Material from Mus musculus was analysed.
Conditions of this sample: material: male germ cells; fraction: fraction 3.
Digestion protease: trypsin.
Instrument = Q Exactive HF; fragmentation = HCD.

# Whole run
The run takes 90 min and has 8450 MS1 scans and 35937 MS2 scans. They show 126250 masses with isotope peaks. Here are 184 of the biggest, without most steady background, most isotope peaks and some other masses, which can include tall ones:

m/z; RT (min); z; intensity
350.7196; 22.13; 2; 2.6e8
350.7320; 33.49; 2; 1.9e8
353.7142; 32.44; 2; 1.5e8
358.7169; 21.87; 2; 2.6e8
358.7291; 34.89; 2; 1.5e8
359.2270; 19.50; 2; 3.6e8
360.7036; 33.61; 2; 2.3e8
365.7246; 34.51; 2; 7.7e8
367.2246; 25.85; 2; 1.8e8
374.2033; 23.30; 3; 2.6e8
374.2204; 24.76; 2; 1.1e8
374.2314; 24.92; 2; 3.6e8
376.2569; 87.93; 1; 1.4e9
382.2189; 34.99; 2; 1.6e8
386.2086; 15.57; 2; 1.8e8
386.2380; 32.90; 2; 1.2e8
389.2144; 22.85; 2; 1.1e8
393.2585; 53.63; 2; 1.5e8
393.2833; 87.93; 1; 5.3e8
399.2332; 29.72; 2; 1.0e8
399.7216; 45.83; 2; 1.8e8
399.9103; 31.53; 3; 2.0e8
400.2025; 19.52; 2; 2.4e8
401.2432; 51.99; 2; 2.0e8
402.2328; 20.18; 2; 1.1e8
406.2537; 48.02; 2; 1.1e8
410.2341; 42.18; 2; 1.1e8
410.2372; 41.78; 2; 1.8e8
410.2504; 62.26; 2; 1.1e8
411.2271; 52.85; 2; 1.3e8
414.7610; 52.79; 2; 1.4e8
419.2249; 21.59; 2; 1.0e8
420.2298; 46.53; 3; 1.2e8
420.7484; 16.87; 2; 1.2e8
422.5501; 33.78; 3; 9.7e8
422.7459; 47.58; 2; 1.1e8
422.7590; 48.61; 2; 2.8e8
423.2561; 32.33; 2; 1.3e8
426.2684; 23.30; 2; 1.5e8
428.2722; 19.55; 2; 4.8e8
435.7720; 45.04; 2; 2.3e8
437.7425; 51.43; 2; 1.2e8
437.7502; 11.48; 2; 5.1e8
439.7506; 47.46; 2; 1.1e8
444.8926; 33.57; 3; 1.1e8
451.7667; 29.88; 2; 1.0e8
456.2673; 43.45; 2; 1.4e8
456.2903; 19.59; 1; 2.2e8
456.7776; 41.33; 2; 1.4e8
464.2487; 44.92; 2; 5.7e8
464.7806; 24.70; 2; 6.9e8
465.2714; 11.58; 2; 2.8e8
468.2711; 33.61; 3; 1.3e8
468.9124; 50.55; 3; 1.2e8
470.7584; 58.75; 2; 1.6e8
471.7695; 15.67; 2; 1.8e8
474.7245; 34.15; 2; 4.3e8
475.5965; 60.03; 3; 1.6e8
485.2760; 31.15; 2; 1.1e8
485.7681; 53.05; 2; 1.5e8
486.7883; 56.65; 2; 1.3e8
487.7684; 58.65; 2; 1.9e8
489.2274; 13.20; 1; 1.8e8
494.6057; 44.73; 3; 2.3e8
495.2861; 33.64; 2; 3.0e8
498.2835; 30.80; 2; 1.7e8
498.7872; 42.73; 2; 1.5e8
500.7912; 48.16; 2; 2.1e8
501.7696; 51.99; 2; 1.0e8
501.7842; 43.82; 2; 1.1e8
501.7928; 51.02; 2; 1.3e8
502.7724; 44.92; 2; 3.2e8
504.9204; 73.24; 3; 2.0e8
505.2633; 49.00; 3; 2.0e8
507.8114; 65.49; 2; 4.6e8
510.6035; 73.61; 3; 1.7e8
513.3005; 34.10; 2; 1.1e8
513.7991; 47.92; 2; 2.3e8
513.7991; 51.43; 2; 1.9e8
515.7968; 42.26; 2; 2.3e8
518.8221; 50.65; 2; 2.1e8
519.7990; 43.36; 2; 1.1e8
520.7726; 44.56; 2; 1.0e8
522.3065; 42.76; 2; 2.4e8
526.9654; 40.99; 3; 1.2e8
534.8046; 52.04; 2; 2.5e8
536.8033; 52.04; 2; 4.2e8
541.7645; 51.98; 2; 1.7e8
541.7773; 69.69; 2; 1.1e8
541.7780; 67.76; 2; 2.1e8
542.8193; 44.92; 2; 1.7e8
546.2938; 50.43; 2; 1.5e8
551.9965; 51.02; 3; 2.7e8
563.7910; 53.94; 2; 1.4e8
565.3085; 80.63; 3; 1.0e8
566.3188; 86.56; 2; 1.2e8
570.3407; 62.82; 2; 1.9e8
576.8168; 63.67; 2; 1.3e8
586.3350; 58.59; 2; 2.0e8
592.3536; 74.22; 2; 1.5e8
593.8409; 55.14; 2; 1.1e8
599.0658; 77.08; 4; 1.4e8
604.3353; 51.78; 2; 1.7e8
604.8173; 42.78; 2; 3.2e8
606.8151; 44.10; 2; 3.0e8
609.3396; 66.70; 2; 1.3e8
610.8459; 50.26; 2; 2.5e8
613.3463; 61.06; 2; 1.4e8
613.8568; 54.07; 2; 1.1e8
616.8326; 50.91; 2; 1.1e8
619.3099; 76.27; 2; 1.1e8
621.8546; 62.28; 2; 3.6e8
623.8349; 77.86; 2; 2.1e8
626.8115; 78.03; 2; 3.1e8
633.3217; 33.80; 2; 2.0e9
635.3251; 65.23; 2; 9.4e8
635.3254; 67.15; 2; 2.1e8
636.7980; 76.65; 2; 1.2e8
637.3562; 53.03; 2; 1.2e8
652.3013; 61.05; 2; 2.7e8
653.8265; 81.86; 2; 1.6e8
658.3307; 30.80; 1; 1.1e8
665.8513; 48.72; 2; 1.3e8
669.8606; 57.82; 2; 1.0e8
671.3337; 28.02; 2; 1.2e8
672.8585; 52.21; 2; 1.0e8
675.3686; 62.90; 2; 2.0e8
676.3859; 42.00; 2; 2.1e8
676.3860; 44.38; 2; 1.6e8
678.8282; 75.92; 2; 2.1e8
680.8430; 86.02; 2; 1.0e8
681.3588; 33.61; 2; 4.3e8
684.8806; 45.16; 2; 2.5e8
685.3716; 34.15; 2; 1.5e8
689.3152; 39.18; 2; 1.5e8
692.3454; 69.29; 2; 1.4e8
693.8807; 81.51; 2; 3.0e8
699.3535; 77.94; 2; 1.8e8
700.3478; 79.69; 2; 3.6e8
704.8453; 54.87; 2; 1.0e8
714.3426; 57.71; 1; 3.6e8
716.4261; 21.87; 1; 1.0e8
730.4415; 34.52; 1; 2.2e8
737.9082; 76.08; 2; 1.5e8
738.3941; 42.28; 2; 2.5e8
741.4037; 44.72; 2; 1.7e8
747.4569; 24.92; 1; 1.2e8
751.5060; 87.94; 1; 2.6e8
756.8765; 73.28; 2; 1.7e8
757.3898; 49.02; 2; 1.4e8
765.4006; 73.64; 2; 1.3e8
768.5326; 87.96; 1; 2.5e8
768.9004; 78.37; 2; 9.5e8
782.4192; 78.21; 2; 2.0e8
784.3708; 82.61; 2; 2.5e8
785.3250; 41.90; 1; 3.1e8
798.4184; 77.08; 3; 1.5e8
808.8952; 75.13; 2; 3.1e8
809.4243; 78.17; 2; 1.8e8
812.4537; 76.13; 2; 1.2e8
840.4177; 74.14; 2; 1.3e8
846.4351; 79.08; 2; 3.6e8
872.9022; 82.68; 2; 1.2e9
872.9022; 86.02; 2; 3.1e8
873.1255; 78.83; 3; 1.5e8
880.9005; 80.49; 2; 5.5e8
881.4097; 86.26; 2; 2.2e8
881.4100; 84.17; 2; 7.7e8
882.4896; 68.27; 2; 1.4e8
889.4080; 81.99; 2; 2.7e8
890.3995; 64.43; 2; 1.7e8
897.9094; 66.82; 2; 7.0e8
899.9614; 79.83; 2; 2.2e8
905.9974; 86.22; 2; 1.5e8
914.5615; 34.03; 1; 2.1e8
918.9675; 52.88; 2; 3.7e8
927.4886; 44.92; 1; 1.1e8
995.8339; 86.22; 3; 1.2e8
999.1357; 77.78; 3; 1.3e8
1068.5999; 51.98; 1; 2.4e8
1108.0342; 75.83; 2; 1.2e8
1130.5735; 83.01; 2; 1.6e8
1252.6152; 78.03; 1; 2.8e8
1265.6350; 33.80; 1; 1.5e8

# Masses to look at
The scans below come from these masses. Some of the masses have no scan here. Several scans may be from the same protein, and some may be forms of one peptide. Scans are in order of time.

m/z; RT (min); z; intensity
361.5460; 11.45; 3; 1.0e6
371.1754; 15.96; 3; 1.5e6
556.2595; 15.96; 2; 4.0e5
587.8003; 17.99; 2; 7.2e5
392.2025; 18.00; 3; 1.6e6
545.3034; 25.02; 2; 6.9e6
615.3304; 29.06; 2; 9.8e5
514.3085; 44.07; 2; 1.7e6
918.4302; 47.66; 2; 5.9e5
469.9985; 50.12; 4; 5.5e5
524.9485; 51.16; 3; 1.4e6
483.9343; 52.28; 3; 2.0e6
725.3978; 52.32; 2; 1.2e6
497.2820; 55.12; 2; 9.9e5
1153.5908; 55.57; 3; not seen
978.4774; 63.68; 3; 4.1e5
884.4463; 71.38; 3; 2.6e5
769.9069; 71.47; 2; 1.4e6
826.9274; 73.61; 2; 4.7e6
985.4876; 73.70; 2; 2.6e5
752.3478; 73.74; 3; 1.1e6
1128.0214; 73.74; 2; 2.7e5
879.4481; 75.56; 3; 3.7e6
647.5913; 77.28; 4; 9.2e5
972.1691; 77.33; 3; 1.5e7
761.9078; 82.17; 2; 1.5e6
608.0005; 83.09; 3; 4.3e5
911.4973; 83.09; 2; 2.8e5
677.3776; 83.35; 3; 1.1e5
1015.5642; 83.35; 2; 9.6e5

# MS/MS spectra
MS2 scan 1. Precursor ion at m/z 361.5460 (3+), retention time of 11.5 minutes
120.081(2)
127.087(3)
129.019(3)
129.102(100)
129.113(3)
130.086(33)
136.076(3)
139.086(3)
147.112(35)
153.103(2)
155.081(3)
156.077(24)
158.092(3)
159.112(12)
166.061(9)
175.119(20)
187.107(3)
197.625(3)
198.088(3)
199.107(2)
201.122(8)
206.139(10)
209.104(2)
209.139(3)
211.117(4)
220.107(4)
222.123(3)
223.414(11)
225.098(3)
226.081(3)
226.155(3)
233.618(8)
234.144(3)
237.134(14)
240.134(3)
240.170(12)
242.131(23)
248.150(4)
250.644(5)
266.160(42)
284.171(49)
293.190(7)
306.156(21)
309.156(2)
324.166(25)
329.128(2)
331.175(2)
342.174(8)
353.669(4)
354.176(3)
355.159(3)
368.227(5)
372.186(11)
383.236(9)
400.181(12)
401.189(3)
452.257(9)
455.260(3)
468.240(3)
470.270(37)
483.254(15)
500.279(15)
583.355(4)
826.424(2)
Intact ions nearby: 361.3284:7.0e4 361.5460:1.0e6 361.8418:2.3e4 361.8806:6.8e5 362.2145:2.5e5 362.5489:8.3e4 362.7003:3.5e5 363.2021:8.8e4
Assigned peaks: 129.102 = b2++, 130.086 = y1-NH3+, 147.112 = y1+, 159.112 = int. SV-CO, 187.107 = int. SV, 201.122 = int. IS, 209.139 = int. VH-CO, 237.134 = int. VH, 240.170 = b2-NH3+, 242.131 = b4-NH3++, 250.644 = b4++, 266.160 = y2-H2O+, 284.171 = y2+, 306.156 = int. SVH-H2O, 324.166 = int. SVH, 368.227 = b3-NH3+, 372.186 = int. KQD, 383.236 = y3+, 452.257 = y4-H2O+, 470.270 = y4+, 483.254 = b4-NH3+, 500.279 = b4+, 583.355 = y5+
Proposed sequence: KKQDISVHK
Chance of being right: 0.99

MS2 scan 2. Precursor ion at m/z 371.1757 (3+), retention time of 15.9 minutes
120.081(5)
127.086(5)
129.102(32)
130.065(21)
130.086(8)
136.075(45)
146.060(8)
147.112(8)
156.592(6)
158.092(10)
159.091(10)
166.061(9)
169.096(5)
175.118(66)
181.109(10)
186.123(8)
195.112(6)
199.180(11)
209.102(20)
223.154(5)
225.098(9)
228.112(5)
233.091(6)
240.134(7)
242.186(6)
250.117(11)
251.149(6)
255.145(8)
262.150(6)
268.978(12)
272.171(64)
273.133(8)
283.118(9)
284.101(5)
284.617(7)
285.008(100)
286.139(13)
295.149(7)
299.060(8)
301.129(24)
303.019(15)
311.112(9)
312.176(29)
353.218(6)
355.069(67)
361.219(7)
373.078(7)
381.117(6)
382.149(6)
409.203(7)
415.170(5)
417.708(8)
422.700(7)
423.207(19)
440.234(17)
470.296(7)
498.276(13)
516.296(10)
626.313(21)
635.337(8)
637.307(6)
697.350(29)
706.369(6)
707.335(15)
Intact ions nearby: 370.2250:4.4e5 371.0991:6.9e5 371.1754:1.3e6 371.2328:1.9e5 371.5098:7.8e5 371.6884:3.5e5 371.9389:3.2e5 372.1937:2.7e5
Assigned peaks: 136.075 = immonium Y, 156.592 = y2++, 158.092 = y1-NH3+, 159.091 = immonium W, 175.118 = y1+, 250.117 = a2+, 295.149 = y2-NH3+, 312.176 = y2+, 415.170 = b3+, 417.708 = y6++, 423.207 = y3-NH3+, 440.234 = y3+, 626.313 = y4+, 697.350 = y5+
Proposed sequence: NYHAWQHR
Chance of being right: 0.99

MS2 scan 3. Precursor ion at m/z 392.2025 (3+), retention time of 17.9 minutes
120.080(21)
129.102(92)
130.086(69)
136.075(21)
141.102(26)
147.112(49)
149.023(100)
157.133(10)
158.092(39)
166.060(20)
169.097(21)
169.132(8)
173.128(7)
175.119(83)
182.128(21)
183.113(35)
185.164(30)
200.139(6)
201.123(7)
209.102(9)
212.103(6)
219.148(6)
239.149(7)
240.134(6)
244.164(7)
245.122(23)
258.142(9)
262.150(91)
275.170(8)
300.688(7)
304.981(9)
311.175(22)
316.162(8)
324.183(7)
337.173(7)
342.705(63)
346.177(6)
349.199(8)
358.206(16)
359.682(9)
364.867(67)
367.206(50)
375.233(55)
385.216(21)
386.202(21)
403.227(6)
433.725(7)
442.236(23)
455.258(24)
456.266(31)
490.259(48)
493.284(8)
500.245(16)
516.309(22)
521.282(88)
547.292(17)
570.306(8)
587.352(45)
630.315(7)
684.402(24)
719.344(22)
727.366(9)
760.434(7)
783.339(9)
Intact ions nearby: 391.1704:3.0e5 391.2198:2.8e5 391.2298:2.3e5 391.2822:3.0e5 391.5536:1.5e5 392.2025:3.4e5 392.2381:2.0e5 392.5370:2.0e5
Assigned peaks: 158.092 = y1-NH3+, 175.119 = y1+, 200.139 = a2+, 245.122 = y2-NH3+, 262.150 = y2+, 358.206 = y3-NH3+, 367.206 = b3-NH3+, 375.233 = y3+, 386.202 = precursor-H2O+++, 490.259 = y4+, 521.282 = b5-NH3+, 783.339 = b7-NH3+
Proposed sequence: QVRPGM[Oxidation]DLSR
Chance of being right: 0.90

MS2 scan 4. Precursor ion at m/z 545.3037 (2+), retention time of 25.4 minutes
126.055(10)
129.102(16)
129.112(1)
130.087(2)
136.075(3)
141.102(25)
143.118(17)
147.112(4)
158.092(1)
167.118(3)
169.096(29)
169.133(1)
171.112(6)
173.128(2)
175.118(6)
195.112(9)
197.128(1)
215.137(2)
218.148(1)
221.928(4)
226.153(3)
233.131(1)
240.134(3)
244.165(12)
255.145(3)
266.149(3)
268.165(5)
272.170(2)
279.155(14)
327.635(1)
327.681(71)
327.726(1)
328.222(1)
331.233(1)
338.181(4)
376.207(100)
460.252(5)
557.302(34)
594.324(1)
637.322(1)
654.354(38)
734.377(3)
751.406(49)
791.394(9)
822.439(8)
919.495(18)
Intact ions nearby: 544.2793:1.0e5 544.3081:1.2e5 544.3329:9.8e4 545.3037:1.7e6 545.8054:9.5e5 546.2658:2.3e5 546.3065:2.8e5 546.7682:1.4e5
Assigned peaks: 129.112 = immonium R, 141.102 = int. PA-CO, 143.118 = a2+, 158.092 = y1-NH3+, 167.118 = int. PP-CO, 169.096 = int. PA, 169.133 = int. VP-CO, 171.112 = b2+, 175.118 = y1+, 195.112 = int. PP, 197.128 = int. VP, 255.145 = y2-NH3+, 266.149 = int. PAP, 268.165 = b3+, 272.170 = y2+, 279.155 = y5++, 327.681 = y6++, 376.207 = y7++, 460.252 = y4+, 557.302 = y5+, 637.322 = y6-NH3+, 654.354 = y6+, 734.377 = y7-NH3+, 751.406 = y7+, 822.439 = y8+, 919.495 = y9+
Proposed sequence: AVPAPPPTSPR
Chance of being right: 0.99

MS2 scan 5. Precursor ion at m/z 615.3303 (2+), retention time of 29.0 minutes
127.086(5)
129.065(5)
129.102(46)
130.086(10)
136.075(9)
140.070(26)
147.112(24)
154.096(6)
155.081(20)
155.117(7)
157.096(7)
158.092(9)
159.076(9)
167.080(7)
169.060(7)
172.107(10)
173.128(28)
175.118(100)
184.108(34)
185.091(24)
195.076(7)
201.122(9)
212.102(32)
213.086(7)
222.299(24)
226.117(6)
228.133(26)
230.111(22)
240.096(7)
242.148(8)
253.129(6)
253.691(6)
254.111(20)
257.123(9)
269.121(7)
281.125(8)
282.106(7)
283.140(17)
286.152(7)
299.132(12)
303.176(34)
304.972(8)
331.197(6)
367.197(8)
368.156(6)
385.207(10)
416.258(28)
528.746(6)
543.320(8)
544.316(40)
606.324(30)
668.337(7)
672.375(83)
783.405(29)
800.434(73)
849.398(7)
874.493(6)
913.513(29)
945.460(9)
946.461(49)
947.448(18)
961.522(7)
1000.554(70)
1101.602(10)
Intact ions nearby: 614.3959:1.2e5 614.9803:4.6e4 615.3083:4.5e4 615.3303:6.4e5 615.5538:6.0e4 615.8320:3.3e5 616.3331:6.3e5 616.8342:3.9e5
Assigned peaks: 158.092 = y1-NH3+, 173.128 = int. SL-CO, 175.118 = y1+, 201.122 = int. SL, 212.102 = b2-H2O+, 213.086 = b2-NH3+, 230.111 = b2+, 242.148 = int. LQ, 257.123 = int. QQ, 286.152 = y2-NH3+, 299.132 = b3-H2O+, 303.176 = y2+, 416.258 = y3+, 544.316 = y4+, 606.324 = precursor-H2O++, 668.337 = b6-H2O+, 672.375 = y5+, 783.405 = y6-NH3+, 800.434 = y6+, 913.513 = y7+, 1000.554 = y8+, 1101.602 = y9+
Proposed sequence: QTSLQQQIQR
Chance of being right: 0.99

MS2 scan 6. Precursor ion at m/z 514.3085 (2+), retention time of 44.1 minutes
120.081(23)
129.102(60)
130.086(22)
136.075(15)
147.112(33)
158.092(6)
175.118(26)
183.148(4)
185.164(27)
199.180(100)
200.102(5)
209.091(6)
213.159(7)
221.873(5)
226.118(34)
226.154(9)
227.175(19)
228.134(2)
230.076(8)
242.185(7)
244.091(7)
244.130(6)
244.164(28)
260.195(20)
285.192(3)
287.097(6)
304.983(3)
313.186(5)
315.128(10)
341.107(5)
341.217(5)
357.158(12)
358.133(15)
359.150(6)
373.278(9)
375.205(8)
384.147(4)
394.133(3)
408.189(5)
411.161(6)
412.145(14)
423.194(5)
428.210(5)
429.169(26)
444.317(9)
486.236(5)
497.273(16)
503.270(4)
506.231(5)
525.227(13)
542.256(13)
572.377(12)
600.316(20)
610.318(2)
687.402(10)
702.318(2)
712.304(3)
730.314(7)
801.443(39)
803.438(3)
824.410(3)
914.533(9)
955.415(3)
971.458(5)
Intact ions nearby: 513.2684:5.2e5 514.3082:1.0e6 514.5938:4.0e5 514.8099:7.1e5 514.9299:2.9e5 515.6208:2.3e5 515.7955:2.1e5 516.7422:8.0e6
Assigned peaks: 129.102 = y1-H2O+, 130.086 = y1-NH3+, 147.112 = y1+, 199.180 = a2+, 200.102 = int. GAA, 227.175 = b2+, 242.185 = y2-H2O+, 244.091 = int. DGA, 260.195 = y2+, 287.097 = int. NDG, 313.186 = int. GAAI, 315.128 = int. DGAA, 341.217 = b3+, 358.133 = int. NDGA, 373.278 = y3+, 444.317 = y4+, 572.377 = y6+, 687.402 = y7+, 801.443 = y8+, 914.533 = y9+
Proposed sequence: IINDGAAILK
Chance of being right: 0.99

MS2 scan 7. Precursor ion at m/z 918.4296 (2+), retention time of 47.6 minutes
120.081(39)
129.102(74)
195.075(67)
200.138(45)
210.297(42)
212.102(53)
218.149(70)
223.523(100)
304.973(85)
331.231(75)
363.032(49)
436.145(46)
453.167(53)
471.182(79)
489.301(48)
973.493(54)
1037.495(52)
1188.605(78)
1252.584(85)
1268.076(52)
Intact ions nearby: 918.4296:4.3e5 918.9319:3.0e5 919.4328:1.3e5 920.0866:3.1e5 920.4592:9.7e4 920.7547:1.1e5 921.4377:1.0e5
Assigned peaks: 129.102 = y1-H2O+, 195.075 = b2-NH3+, 200.138 = y2-H2O+, 212.102 = b2+, 218.149 = y2+, 331.231 = y3+, 453.167 = b5-H2O+, 471.182 = b5+, 489.301 = y5+, 1037.495 = y10+, 1252.584 = y12+
Proposed sequence: NPDGSLSQAAM[Oxidation]MQSALAK
Chance of being right: 0.60
Other possibilities: NPDGSLSQAAMM[Oxidation]QSALAK (0.30)
The site of the modification is ambiguous.

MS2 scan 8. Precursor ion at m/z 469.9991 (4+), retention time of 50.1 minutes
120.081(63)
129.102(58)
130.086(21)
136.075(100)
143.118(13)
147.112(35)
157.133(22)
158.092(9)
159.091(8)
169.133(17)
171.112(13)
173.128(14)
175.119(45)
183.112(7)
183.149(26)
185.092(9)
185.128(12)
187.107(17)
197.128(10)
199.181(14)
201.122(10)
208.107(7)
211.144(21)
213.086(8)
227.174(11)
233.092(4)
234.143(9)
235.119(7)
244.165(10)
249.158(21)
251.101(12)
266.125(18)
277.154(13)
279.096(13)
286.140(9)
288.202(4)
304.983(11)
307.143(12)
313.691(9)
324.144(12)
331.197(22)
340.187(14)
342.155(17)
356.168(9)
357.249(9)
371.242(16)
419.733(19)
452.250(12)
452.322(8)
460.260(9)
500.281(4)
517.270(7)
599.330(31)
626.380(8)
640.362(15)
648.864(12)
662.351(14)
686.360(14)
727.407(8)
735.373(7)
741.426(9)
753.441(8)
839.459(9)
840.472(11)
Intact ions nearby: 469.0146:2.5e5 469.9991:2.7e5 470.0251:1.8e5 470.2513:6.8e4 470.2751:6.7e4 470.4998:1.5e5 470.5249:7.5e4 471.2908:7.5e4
Assigned peaks: 120.081 = immonium F, 129.102 = b2++, 130.086 = y1-NH3+, 136.075 = immonium Y, 147.112 = y1+, 234.143 = y2+, 286.140 = int. DVA, 331.197 = y3+, 356.168 = int. AFH, 686.360 = y6+
Proposed sequence: KKLDESIYDVAFHPSK
Chance of being right: 0.90
Looks chimeric with: KLPLEVTTRPIEEPVR/4 at m/z 470.02, with 175.119 = y1+, 371.242 = y3+, 452.322 = b4+, 500.281 = y4+, 839.459 = y7+

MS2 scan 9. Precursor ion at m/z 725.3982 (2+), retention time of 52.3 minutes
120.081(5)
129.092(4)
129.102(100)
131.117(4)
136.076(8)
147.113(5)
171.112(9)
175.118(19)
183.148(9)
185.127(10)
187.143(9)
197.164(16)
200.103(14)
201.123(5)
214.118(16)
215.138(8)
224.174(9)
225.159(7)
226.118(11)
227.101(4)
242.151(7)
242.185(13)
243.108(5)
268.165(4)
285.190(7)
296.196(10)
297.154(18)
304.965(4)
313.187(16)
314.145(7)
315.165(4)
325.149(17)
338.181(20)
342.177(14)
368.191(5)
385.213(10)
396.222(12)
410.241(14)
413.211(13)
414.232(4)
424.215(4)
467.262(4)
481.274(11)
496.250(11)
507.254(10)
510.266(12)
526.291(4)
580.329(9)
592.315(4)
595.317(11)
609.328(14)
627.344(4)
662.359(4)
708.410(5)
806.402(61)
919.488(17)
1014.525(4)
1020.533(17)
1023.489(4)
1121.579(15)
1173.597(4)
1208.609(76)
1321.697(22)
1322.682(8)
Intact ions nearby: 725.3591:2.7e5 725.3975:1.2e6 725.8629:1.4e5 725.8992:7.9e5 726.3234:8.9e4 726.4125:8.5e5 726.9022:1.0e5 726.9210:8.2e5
Assigned peaks: 136.076 = immonium Y, 175.118 = y1+, 224.174 = b2-H2O+, 225.159 = b2-NH3+, 242.185 = b2+, 338.181 = y2+, 806.402 = y6+, 919.488 = y7+, 1020.533 = y8+, 1121.579 = y9+, 1208.609 = y10+, 1321.697 = y11+
Proposed sequence: KLSTTLPEIEYR
Chance of being right: 0.99

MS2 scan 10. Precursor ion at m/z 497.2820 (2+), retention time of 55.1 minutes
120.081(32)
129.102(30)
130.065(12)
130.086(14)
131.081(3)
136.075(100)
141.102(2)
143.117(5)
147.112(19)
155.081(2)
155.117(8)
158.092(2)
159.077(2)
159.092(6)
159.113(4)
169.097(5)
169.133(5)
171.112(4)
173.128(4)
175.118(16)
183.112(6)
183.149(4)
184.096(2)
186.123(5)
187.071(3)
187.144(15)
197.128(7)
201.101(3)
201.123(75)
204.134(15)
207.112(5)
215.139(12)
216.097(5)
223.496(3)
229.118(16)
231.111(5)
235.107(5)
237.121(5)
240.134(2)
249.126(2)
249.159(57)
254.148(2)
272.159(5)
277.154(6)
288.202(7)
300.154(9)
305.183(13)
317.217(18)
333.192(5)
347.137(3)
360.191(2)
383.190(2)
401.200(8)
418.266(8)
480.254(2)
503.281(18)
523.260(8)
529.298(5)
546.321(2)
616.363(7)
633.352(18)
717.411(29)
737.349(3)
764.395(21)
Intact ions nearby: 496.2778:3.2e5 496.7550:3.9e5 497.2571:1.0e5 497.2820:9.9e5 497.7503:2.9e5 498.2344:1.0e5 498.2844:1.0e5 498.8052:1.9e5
Assigned peaks: 129.102 = y1-H2O+, 130.086 = y1-NH3+, 136.075 = immonium Y, 147.112 = y1+, 186.123 = y2-H2O+, 204.134 = y2+, 249.159 = a2+, 254.148 = int. TIG-H2O, 272.159 = int. TIG, 277.154 = b2+, 300.154 = int. IGE, 317.217 = y3+, 360.191 = b3-H2O+, 401.200 = int. TIGE, 503.281 = y5+, 616.363 = y6+, 717.411 = y7+
Proposed sequence: YITIGELGK
Chance of being right: 0.99

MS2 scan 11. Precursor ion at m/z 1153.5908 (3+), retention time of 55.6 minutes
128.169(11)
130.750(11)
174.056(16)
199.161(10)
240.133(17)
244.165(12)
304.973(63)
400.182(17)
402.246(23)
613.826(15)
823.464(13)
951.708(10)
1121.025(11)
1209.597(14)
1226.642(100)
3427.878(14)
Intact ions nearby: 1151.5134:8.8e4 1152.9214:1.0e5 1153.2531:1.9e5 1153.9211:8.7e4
Assigned peaks: none
Proposed sequence: unidentified

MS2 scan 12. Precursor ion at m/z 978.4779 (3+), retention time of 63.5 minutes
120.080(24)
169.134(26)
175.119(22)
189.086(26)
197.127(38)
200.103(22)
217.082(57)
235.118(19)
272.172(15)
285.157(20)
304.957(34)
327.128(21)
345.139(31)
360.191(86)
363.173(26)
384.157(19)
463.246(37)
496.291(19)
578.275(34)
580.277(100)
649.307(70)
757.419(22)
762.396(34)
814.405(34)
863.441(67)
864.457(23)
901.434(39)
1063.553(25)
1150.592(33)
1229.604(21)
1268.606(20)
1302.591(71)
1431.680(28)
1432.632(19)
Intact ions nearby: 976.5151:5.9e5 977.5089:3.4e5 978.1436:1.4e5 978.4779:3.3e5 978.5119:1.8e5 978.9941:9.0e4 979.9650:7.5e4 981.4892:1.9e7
Assigned peaks: 120.080 = immonium F, 189.086 = a2+, 217.082 = b2+, 327.128 = b3-H2O+, 345.139 = b3+, 363.173 = int. PHQ, 463.246 = y4+, 578.275 = y5+, 649.307 = y6+, 762.396 = y7+, 863.441 = y8+, 1063.553 = y10+, 1150.592 = y11+
Proposed sequence: SEQAGSSLPHQVAQQSFSSLTLADTQSK isolated at M+1
Chance of being right: 0.90

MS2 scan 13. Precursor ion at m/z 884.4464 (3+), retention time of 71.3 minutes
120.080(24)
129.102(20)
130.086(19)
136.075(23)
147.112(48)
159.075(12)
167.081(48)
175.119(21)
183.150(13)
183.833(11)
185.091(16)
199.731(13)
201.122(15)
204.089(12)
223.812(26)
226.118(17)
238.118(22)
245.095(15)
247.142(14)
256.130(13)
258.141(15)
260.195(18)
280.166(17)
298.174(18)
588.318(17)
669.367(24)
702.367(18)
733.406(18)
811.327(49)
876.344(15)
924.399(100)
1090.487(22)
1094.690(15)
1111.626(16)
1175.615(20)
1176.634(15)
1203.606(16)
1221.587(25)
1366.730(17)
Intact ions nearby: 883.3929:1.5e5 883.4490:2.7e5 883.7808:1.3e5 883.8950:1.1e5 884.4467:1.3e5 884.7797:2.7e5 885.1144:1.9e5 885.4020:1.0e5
Assigned peaks: 129.102 = y1-H2O+, 130.086 = y1-NH3+, 147.112 = y1+, 260.195 = y2+, 280.166 = int. LPS-H2O, 298.174 = int. LPS, 588.318 = y11++, 733.406 = y7+, 811.327 = b8+, 924.399 = b9+, 1090.487 = b11-H2O+, 1111.626 = y11-CH4SO+, 1175.615 = y11+, 1221.587 = b12+
Proposed sequence: HSGN[Deamidated]QTGQLPSLPSAPM[Oxidation]VVGDSTILK
Chance of being right: 0.75

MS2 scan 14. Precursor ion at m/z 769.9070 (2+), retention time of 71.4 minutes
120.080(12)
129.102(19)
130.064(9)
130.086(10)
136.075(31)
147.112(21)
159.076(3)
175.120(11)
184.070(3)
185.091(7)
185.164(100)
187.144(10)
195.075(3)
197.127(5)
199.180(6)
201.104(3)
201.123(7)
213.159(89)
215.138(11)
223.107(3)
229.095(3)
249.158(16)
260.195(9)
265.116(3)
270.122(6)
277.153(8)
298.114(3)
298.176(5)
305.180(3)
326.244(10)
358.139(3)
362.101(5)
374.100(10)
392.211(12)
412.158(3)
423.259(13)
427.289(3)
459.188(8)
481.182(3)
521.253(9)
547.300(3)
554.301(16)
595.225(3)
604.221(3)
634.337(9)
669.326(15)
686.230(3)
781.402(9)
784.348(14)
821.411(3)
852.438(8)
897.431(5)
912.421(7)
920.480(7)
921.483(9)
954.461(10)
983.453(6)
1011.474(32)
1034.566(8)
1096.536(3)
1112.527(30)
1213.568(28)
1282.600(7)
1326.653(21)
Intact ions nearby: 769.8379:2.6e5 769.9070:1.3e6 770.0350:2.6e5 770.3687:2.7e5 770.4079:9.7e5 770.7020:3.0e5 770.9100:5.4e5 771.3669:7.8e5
Assigned peaks: 129.102 = y1-H2O+, 130.086 = y1-NH3+, 136.075 = immonium Y, 147.112 = y1+, 159.076 = int. TG, 185.164 = a2+, 187.144 = int. LT-CO, 197.127 = int. LT-H2O, 213.159 = b2+, 215.138 = int. LT, 249.158 = int. YL-CO, 260.195 = y2+, 277.153 = int. YL, 326.244 = b3+, 362.101 = int. DDM, 423.259 = y3+, 427.289 = b4+, 554.301 = y4+, 669.326 = y5+, 784.348 = y6+, 897.431 = y7+, 954.461 = y8+, 1011.474 = y9+, 1112.527 = y10+, 1213.568 = y11+, 1326.653 = y12+
Proposed sequence: VILTTGGIDDMYLK
Chance of being right: 0.99

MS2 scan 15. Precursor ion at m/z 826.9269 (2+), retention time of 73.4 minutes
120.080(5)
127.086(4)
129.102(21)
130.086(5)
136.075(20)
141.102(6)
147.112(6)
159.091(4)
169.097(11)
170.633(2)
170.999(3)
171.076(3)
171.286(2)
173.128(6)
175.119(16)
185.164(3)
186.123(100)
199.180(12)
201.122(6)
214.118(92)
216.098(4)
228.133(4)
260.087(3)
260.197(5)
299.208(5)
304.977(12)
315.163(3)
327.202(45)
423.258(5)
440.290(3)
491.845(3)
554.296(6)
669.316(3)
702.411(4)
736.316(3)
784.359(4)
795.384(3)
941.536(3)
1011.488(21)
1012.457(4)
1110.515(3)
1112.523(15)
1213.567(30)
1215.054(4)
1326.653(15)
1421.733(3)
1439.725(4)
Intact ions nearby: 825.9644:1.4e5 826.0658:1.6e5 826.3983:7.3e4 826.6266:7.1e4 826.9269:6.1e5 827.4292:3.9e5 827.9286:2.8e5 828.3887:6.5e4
Compared with scan 14, this peptide measures about 114.04 Da heavier. Recurring here: scan 14's y3+, y4+, y5+, y6+, y9+, y10+, y11+ and y12+. Moved by the same mass: that scan's b2+ to 327.202 (b3+ here), b3+ to 440.290 (b4+ here).
Assigned peaks: 129.102 = y1-H2O+, 130.086 = y1-NH3+, 136.075 = immonium Y, 147.112 = y1+, 186.123 = a2+, 214.118 = b2+, 216.098 = int. TGG, 228.133 = int. GGI, 260.197 = y2+, 299.208 = a3+, 327.202 = b3+, 423.258 = y3+, 440.290 = b4+, 554.296 = y4+, 669.316 = y5+, 784.359 = y6+, 1011.488 = y9+, 1112.523 = y10+, 1213.567 = y11+, 1326.653 = y12+, 1421.733 = y13-H2O+, 1439.725 = y13+
Proposed sequence: NVILTTGGIDDMYLK
Chance of being right: 0.99

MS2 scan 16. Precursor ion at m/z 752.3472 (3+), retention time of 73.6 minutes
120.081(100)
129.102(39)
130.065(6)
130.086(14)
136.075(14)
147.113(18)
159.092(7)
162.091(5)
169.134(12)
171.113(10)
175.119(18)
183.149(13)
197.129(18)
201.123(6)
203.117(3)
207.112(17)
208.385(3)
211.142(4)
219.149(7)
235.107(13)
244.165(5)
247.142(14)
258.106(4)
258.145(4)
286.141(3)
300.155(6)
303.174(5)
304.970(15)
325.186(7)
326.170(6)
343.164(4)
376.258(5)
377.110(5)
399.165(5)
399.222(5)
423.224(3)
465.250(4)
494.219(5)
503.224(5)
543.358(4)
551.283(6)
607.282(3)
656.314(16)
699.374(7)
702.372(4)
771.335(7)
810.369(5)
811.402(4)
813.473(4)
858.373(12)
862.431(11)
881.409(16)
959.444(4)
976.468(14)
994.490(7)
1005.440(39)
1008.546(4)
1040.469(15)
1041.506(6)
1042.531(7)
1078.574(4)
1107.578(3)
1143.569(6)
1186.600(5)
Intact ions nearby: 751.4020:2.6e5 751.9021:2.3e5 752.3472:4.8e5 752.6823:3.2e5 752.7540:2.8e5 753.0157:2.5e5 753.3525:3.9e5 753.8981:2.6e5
Assigned peaks: 120.081 = immonium F, 129.102 = y1-H2O+, 130.086 = y1-NH3+, 147.113 = y1+, 159.092 = immonium W, 183.149 = int. PL-CO, 207.112 = a2+, 211.142 = int. PL, 235.107 = b2+, 258.145 = y2-H2O+, 325.186 = int. PLN, 326.170 = int. DPL, 343.164 = int. LND, 377.110 = int. NDM[Oxidation], 399.165 = int. PWD, 423.224 = y3+, 494.219 = b8-H2O++, 503.224 = b8++, 551.283 = y4+, 607.282 = b5+, 656.314 = b11-H2O++, 811.402 = y6+, 862.431 = y7-CH4SO+, 976.468 = y8-CH4SO+, 1005.440 = b8+, 1040.469 = y8+
Proposed sequence: FSDTRPWDPLNDM[Oxidation]IQFEK
Chance of being right: 0.90

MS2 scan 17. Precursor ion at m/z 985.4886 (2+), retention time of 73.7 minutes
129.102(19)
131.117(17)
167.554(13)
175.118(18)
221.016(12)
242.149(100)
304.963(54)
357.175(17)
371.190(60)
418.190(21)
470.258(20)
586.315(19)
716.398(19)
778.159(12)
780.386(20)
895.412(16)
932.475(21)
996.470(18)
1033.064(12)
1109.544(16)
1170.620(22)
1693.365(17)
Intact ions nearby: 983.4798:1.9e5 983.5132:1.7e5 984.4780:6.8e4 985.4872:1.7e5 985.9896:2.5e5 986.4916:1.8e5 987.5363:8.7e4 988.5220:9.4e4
Assigned peaks: 129.102 = y1-H2O+, 242.149 = b2+, 357.175 = int. QEV, 371.190 = b3+, 470.258 = b4+, 780.386 = y7+, 895.412 = y8+, 1109.544 = y10+
Proposed sequence: LQEVLDYLTN[Deamidated]SASLQM[Oxidation]K
Chance of being right: 0.90

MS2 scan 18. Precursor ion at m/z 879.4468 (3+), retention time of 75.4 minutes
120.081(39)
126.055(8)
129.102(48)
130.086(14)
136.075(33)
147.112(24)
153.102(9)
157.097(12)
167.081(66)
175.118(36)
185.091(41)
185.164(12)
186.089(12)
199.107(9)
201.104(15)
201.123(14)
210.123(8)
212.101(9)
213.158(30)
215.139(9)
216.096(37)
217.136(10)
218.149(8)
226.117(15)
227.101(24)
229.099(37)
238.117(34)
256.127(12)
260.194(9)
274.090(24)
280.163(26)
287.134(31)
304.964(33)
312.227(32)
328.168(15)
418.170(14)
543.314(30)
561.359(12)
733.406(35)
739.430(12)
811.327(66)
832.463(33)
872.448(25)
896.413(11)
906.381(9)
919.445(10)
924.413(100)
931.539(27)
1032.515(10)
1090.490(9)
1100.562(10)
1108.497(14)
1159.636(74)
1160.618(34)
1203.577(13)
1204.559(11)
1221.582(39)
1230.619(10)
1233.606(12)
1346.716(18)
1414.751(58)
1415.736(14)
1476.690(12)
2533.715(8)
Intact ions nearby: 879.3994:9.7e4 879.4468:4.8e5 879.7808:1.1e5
Assigned peaks: 129.102 = y1-H2O+, 130.086 = y1-NH3+, 147.112 = y1+, 238.117 = int. PSA-H2O, 256.127 = int. PSA, 260.194 = y2+, 287.134 = int. QTG, 328.168 = int. PMV, 561.359 = y5+, 733.406 = y7+, 811.327 = b8+, 832.463 = y8+, 896.413 = a9+, 924.413 = b9+, 931.539 = y9+, 1090.490 = b11-H2O+, 1108.497 = b11+, 1159.636 = y11+, 1203.577 = b12-H2O+, 1204.559 = b12-NH3+, 1221.582 = b12+, 1414.751 = y14+, 1476.690 = b15+
Proposed sequence: HSGN[Deamidated]QTGQLPSLPSAPMVVGDSTILK isolated at M+1
Chance of being right: 0.55
Other possibilities: HSGNQ[Deamidated]TGQLPSLPSAPMVVGDSTILK isolated at M+1 (0.15); HSGNQTGQ[Deamidated]LPSLPSAPMVVGDSTILK isolated at M+1 (0.15)

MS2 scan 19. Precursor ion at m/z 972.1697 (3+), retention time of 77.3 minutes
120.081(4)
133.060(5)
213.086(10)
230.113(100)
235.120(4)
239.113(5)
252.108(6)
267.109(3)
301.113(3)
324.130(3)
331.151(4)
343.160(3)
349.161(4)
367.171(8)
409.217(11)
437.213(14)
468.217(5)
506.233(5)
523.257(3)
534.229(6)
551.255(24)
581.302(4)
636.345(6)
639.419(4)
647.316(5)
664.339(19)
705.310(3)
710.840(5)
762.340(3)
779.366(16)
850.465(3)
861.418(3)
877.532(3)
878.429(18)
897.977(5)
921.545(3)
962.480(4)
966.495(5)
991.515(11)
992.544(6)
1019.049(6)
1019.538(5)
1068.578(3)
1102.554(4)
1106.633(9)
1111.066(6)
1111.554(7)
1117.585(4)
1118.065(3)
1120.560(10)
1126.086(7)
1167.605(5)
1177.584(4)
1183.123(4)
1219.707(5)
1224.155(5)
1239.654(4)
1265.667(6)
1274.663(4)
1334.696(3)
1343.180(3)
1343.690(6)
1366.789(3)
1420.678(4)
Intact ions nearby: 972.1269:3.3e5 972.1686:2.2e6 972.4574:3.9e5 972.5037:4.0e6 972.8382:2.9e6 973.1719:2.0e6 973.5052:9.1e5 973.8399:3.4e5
Assigned peaks: none
Proposed sequence: not identified

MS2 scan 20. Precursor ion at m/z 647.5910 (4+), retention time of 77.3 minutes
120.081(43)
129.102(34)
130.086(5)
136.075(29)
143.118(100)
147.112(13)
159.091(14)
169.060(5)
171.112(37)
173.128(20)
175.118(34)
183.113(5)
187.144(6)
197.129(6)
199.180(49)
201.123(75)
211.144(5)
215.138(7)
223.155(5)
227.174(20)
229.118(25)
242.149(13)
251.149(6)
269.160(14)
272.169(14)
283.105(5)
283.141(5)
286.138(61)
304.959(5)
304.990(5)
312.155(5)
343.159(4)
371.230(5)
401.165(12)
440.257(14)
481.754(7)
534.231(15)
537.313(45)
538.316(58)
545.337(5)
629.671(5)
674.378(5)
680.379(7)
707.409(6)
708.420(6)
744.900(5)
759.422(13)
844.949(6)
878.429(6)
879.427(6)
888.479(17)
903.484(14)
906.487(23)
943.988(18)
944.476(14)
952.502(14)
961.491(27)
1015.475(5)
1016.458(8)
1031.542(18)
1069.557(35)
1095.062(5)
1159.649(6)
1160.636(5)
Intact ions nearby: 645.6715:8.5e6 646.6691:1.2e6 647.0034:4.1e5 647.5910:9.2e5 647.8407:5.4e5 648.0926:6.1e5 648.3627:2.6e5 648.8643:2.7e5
Assigned peaks: 143.118 = a2+, 171.112 = b2+, 175.118 = y1+, 286.138 = b3+, 401.165 = int. DLGD, 545.337 = y4+, 674.378 = y5+, 680.379 = y11++, 744.900 = y12++, 844.949 = y14++, 888.479 = y15++, 903.484 = y7+, 943.988 = y16-NH3++, 952.502 = y16++, 1031.542 = y8+, 1095.062 = y19++
Proposed sequence: GIDLGDIQSSIESIKQTQEEIKR
Chance of being right: 0.99

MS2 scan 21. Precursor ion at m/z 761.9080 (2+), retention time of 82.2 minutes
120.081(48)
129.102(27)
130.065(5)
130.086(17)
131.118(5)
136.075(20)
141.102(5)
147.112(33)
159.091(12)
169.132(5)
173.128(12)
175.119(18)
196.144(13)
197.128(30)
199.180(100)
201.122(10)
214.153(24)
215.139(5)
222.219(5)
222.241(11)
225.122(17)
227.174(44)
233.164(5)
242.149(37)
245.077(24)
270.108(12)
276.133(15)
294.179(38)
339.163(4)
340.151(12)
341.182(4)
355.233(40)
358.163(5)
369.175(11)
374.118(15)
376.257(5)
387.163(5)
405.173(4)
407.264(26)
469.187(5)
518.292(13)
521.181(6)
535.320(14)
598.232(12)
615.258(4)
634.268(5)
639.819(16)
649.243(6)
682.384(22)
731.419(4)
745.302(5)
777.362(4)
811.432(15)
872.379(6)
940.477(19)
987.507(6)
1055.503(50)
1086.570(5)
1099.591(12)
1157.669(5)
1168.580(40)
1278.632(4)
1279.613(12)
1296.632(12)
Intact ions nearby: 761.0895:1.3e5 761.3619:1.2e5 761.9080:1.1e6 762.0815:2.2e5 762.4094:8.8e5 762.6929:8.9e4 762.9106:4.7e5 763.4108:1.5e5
Assigned peaks: 120.081 = immonium F, 129.102 = y1-H2O+, 130.086 = y1-NH3+, 147.112 = y1+, 199.180 = a2+, 214.153 = int. LQ-CO, 227.174 = b2+, 242.149 = int. LQ, 245.077 = int. DE, 276.133 = int. FQ, 294.179 = y2+, 355.233 = b3+, 374.118 = int. DEE, 387.163 = int. EFQ-H2O, 405.173 = int. EFQ, 407.264 = y3+, 518.292 = y4-NH3+, 521.181 = int. DEEF, 535.320 = y4+, 639.819 = y10-H2O++, 682.384 = y5+, 811.432 = y6+, 940.477 = y7+, 1055.503 = y8+, 1168.580 = y9+, 1278.632 = y10-H2O+, 1279.613 = y10-NH3+, 1296.632 = y10+
Proposed sequence: LLQLDEEFQLFK
Chance of being right: 0.99

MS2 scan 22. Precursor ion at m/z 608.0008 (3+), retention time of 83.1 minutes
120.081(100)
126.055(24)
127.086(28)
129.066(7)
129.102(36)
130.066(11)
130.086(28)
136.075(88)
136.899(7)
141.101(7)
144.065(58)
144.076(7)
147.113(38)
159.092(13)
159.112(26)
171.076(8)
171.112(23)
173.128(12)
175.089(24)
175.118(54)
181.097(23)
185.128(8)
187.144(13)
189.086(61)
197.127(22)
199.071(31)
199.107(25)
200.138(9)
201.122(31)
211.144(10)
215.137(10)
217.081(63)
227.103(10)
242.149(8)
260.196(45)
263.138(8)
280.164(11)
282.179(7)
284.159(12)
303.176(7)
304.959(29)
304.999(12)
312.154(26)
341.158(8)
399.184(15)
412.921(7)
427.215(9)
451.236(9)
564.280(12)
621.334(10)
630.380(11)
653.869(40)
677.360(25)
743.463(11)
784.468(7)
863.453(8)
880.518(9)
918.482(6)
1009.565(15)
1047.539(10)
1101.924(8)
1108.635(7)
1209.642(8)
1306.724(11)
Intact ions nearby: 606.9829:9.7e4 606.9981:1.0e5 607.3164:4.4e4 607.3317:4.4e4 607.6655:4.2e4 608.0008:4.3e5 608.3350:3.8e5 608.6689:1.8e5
Assigned peaks: 129.102 = y1-H2O+, 130.086 = y1-NH3+, 147.113 = y1+, 189.086 = a2+, 199.071 = b2-H2O+, 217.081 = b2+, 260.196 = y2+, 284.159 = int. SVP, 312.154 = b3-H2O+, 399.184 = b4-H2O+, 427.215 = int. PTVE, 630.380 = y5+, 653.869 = y11++, 677.360 = int. PTVEHI, 743.463 = y6+, 880.518 = y7+, 1009.565 = y8+, 1108.635 = y9+, 1306.724 = y11+
Proposed sequence: DTLSVPTVEHIIQELK
Chance of being right: 0.99

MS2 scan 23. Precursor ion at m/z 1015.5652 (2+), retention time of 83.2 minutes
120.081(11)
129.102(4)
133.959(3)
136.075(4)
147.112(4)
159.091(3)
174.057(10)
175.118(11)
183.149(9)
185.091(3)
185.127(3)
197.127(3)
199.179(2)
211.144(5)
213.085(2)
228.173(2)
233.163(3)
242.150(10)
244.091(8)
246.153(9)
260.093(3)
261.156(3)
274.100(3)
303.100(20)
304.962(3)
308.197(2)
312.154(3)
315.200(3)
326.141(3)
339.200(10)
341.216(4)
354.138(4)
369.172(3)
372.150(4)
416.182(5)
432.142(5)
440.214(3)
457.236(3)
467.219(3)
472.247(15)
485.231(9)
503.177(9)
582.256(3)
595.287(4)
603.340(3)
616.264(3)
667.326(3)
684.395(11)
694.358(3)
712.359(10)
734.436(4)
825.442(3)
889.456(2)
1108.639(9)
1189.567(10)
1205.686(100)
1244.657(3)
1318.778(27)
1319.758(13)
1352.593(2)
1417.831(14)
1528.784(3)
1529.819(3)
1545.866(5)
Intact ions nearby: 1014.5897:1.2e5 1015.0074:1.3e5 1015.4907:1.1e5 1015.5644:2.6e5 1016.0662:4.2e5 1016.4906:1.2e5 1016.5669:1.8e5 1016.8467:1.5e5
Assigned peaks: 175.118 = y1+, 183.149 = int. LP-CO, 185.127 = int. AL, 211.144 = int. LP, 242.150 = int. LQ, 244.091 = b3+, 246.153 = y2+, 308.197 = int. LPP, 341.216 = int. LQV, 354.138 = b5-H2O+, 372.150 = b5+, 457.236 = a6+, 467.219 = b6-H2O+, 472.247 = y4+, 485.231 = b6+, 595.287 = b7-H2O+, 603.340 = y11++, 684.395 = y6+, 694.358 = b8-H2O+, 712.359 = b8+, 825.442 = b9+, 1108.639 = y10+, 1205.686 = y11+, 1318.778 = y12+, 1417.831 = y13+, 1545.866 = y14+
Proposed sequence: GGEGALQVLPPLVDVIPEAR
Chance of being right: 0.99

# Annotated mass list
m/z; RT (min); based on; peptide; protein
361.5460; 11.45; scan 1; KKQDISVHK; Mphosph10
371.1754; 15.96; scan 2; NYHAWQHR; Fnta
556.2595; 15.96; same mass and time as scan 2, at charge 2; NYHAWQHR; Fnta
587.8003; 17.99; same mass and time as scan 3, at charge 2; QVRPGM[Oxidation]DLSR; Osbpl8
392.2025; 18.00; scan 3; QVRPGM[Oxidation]DLSR; Osbpl8
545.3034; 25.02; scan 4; AVPAPPPTSPR; Htra2
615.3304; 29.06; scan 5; QTSLQQQIQR; Cep295
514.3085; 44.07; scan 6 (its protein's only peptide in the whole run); IINDGAAILK; Ppp3cc (rests on one peptide)
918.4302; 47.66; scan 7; NPDGSLSQAAM[Oxidation]MQSALAK (site uncertain); Dhx8
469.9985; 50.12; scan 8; KKLDESIYDVAFHPSK; Strn3
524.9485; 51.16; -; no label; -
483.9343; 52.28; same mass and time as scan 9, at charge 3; KLSTTLPEIEYR; Maco1
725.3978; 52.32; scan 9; KLSTTLPEIEYR; Maco1
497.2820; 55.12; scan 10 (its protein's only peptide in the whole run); YITIGELGK; Trub1 (rests on one peptide)
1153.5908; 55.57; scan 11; no label; -
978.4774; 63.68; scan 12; SEQAGSSLPHQVAQQSFSSLTLADTQSK isolated at M+1; Cep295
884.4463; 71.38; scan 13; HSGN[Deamidated]QTGQLPSLPSAPM[Oxidation]VVGDSTILK (uncertain); Ngly1, if the peptide is right
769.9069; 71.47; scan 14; VILTTGGIDDMYLK; Tcp1
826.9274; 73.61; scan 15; NVILTTGGIDDMYLK; Tcp1
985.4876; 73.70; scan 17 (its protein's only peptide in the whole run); LQEVLDYLTN[Deamidated]SASLQM[Oxidation]K; Uba3 (rests on one peptide)
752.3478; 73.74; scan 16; FSDTRPWDPLNDM[Oxidation]IQFEK; Osbpl8
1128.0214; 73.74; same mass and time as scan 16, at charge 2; FSDTRPWDPLNDM[Oxidation]IQFEK; Osbpl8
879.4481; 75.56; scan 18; HSGN[Deamidated]QTGQLPSLPSAPMVVGDSTILK isolated at M+1 (uncertain); Ngly1
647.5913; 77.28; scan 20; GIDLGDIQSSIESIKQTQEEIKR; Osbpl8
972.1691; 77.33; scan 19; no label; -
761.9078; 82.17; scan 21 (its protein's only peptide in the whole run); LLQLDEEFQLFK; Ftsj1 (rests on one peptide)
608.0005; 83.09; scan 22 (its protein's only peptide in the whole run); DTLSVPTVEHIIQELK; Thap12 (rests on one peptide)
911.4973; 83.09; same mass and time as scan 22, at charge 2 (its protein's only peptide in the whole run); DTLSVPTVEHIIQELK; Thap12 (rests on one peptide)
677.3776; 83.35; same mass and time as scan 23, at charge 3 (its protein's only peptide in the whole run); GGEGALQVLPPLVDVIPEAR; Ift56 (rests on one peptide)
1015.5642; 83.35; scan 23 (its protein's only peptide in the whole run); GGEGALQVLPPLVDVIPEAR; Ift56 (rests on one peptide)

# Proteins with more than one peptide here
- Scans 3, 16 and 20: 3 peptides of Oxysterol-binding protein-related protein 8 (Osbpl8, B9EJ86). These scans cover residues 413-422, 745-762 and 824-846 of its 889 residues.
- Scans 5 and 12: 2 peptides of Centrosomal protein of 295 kDa (Cep295, Q8BQ48). These scans cover residues 950-977 and 1671-1680 of its 2412 residues.
- Scans 14 and 15: 2 peptides of T-complex protein 1 subunit alpha (Tcp1, P11983). These scans cover residues 284-298 of its 556 residues.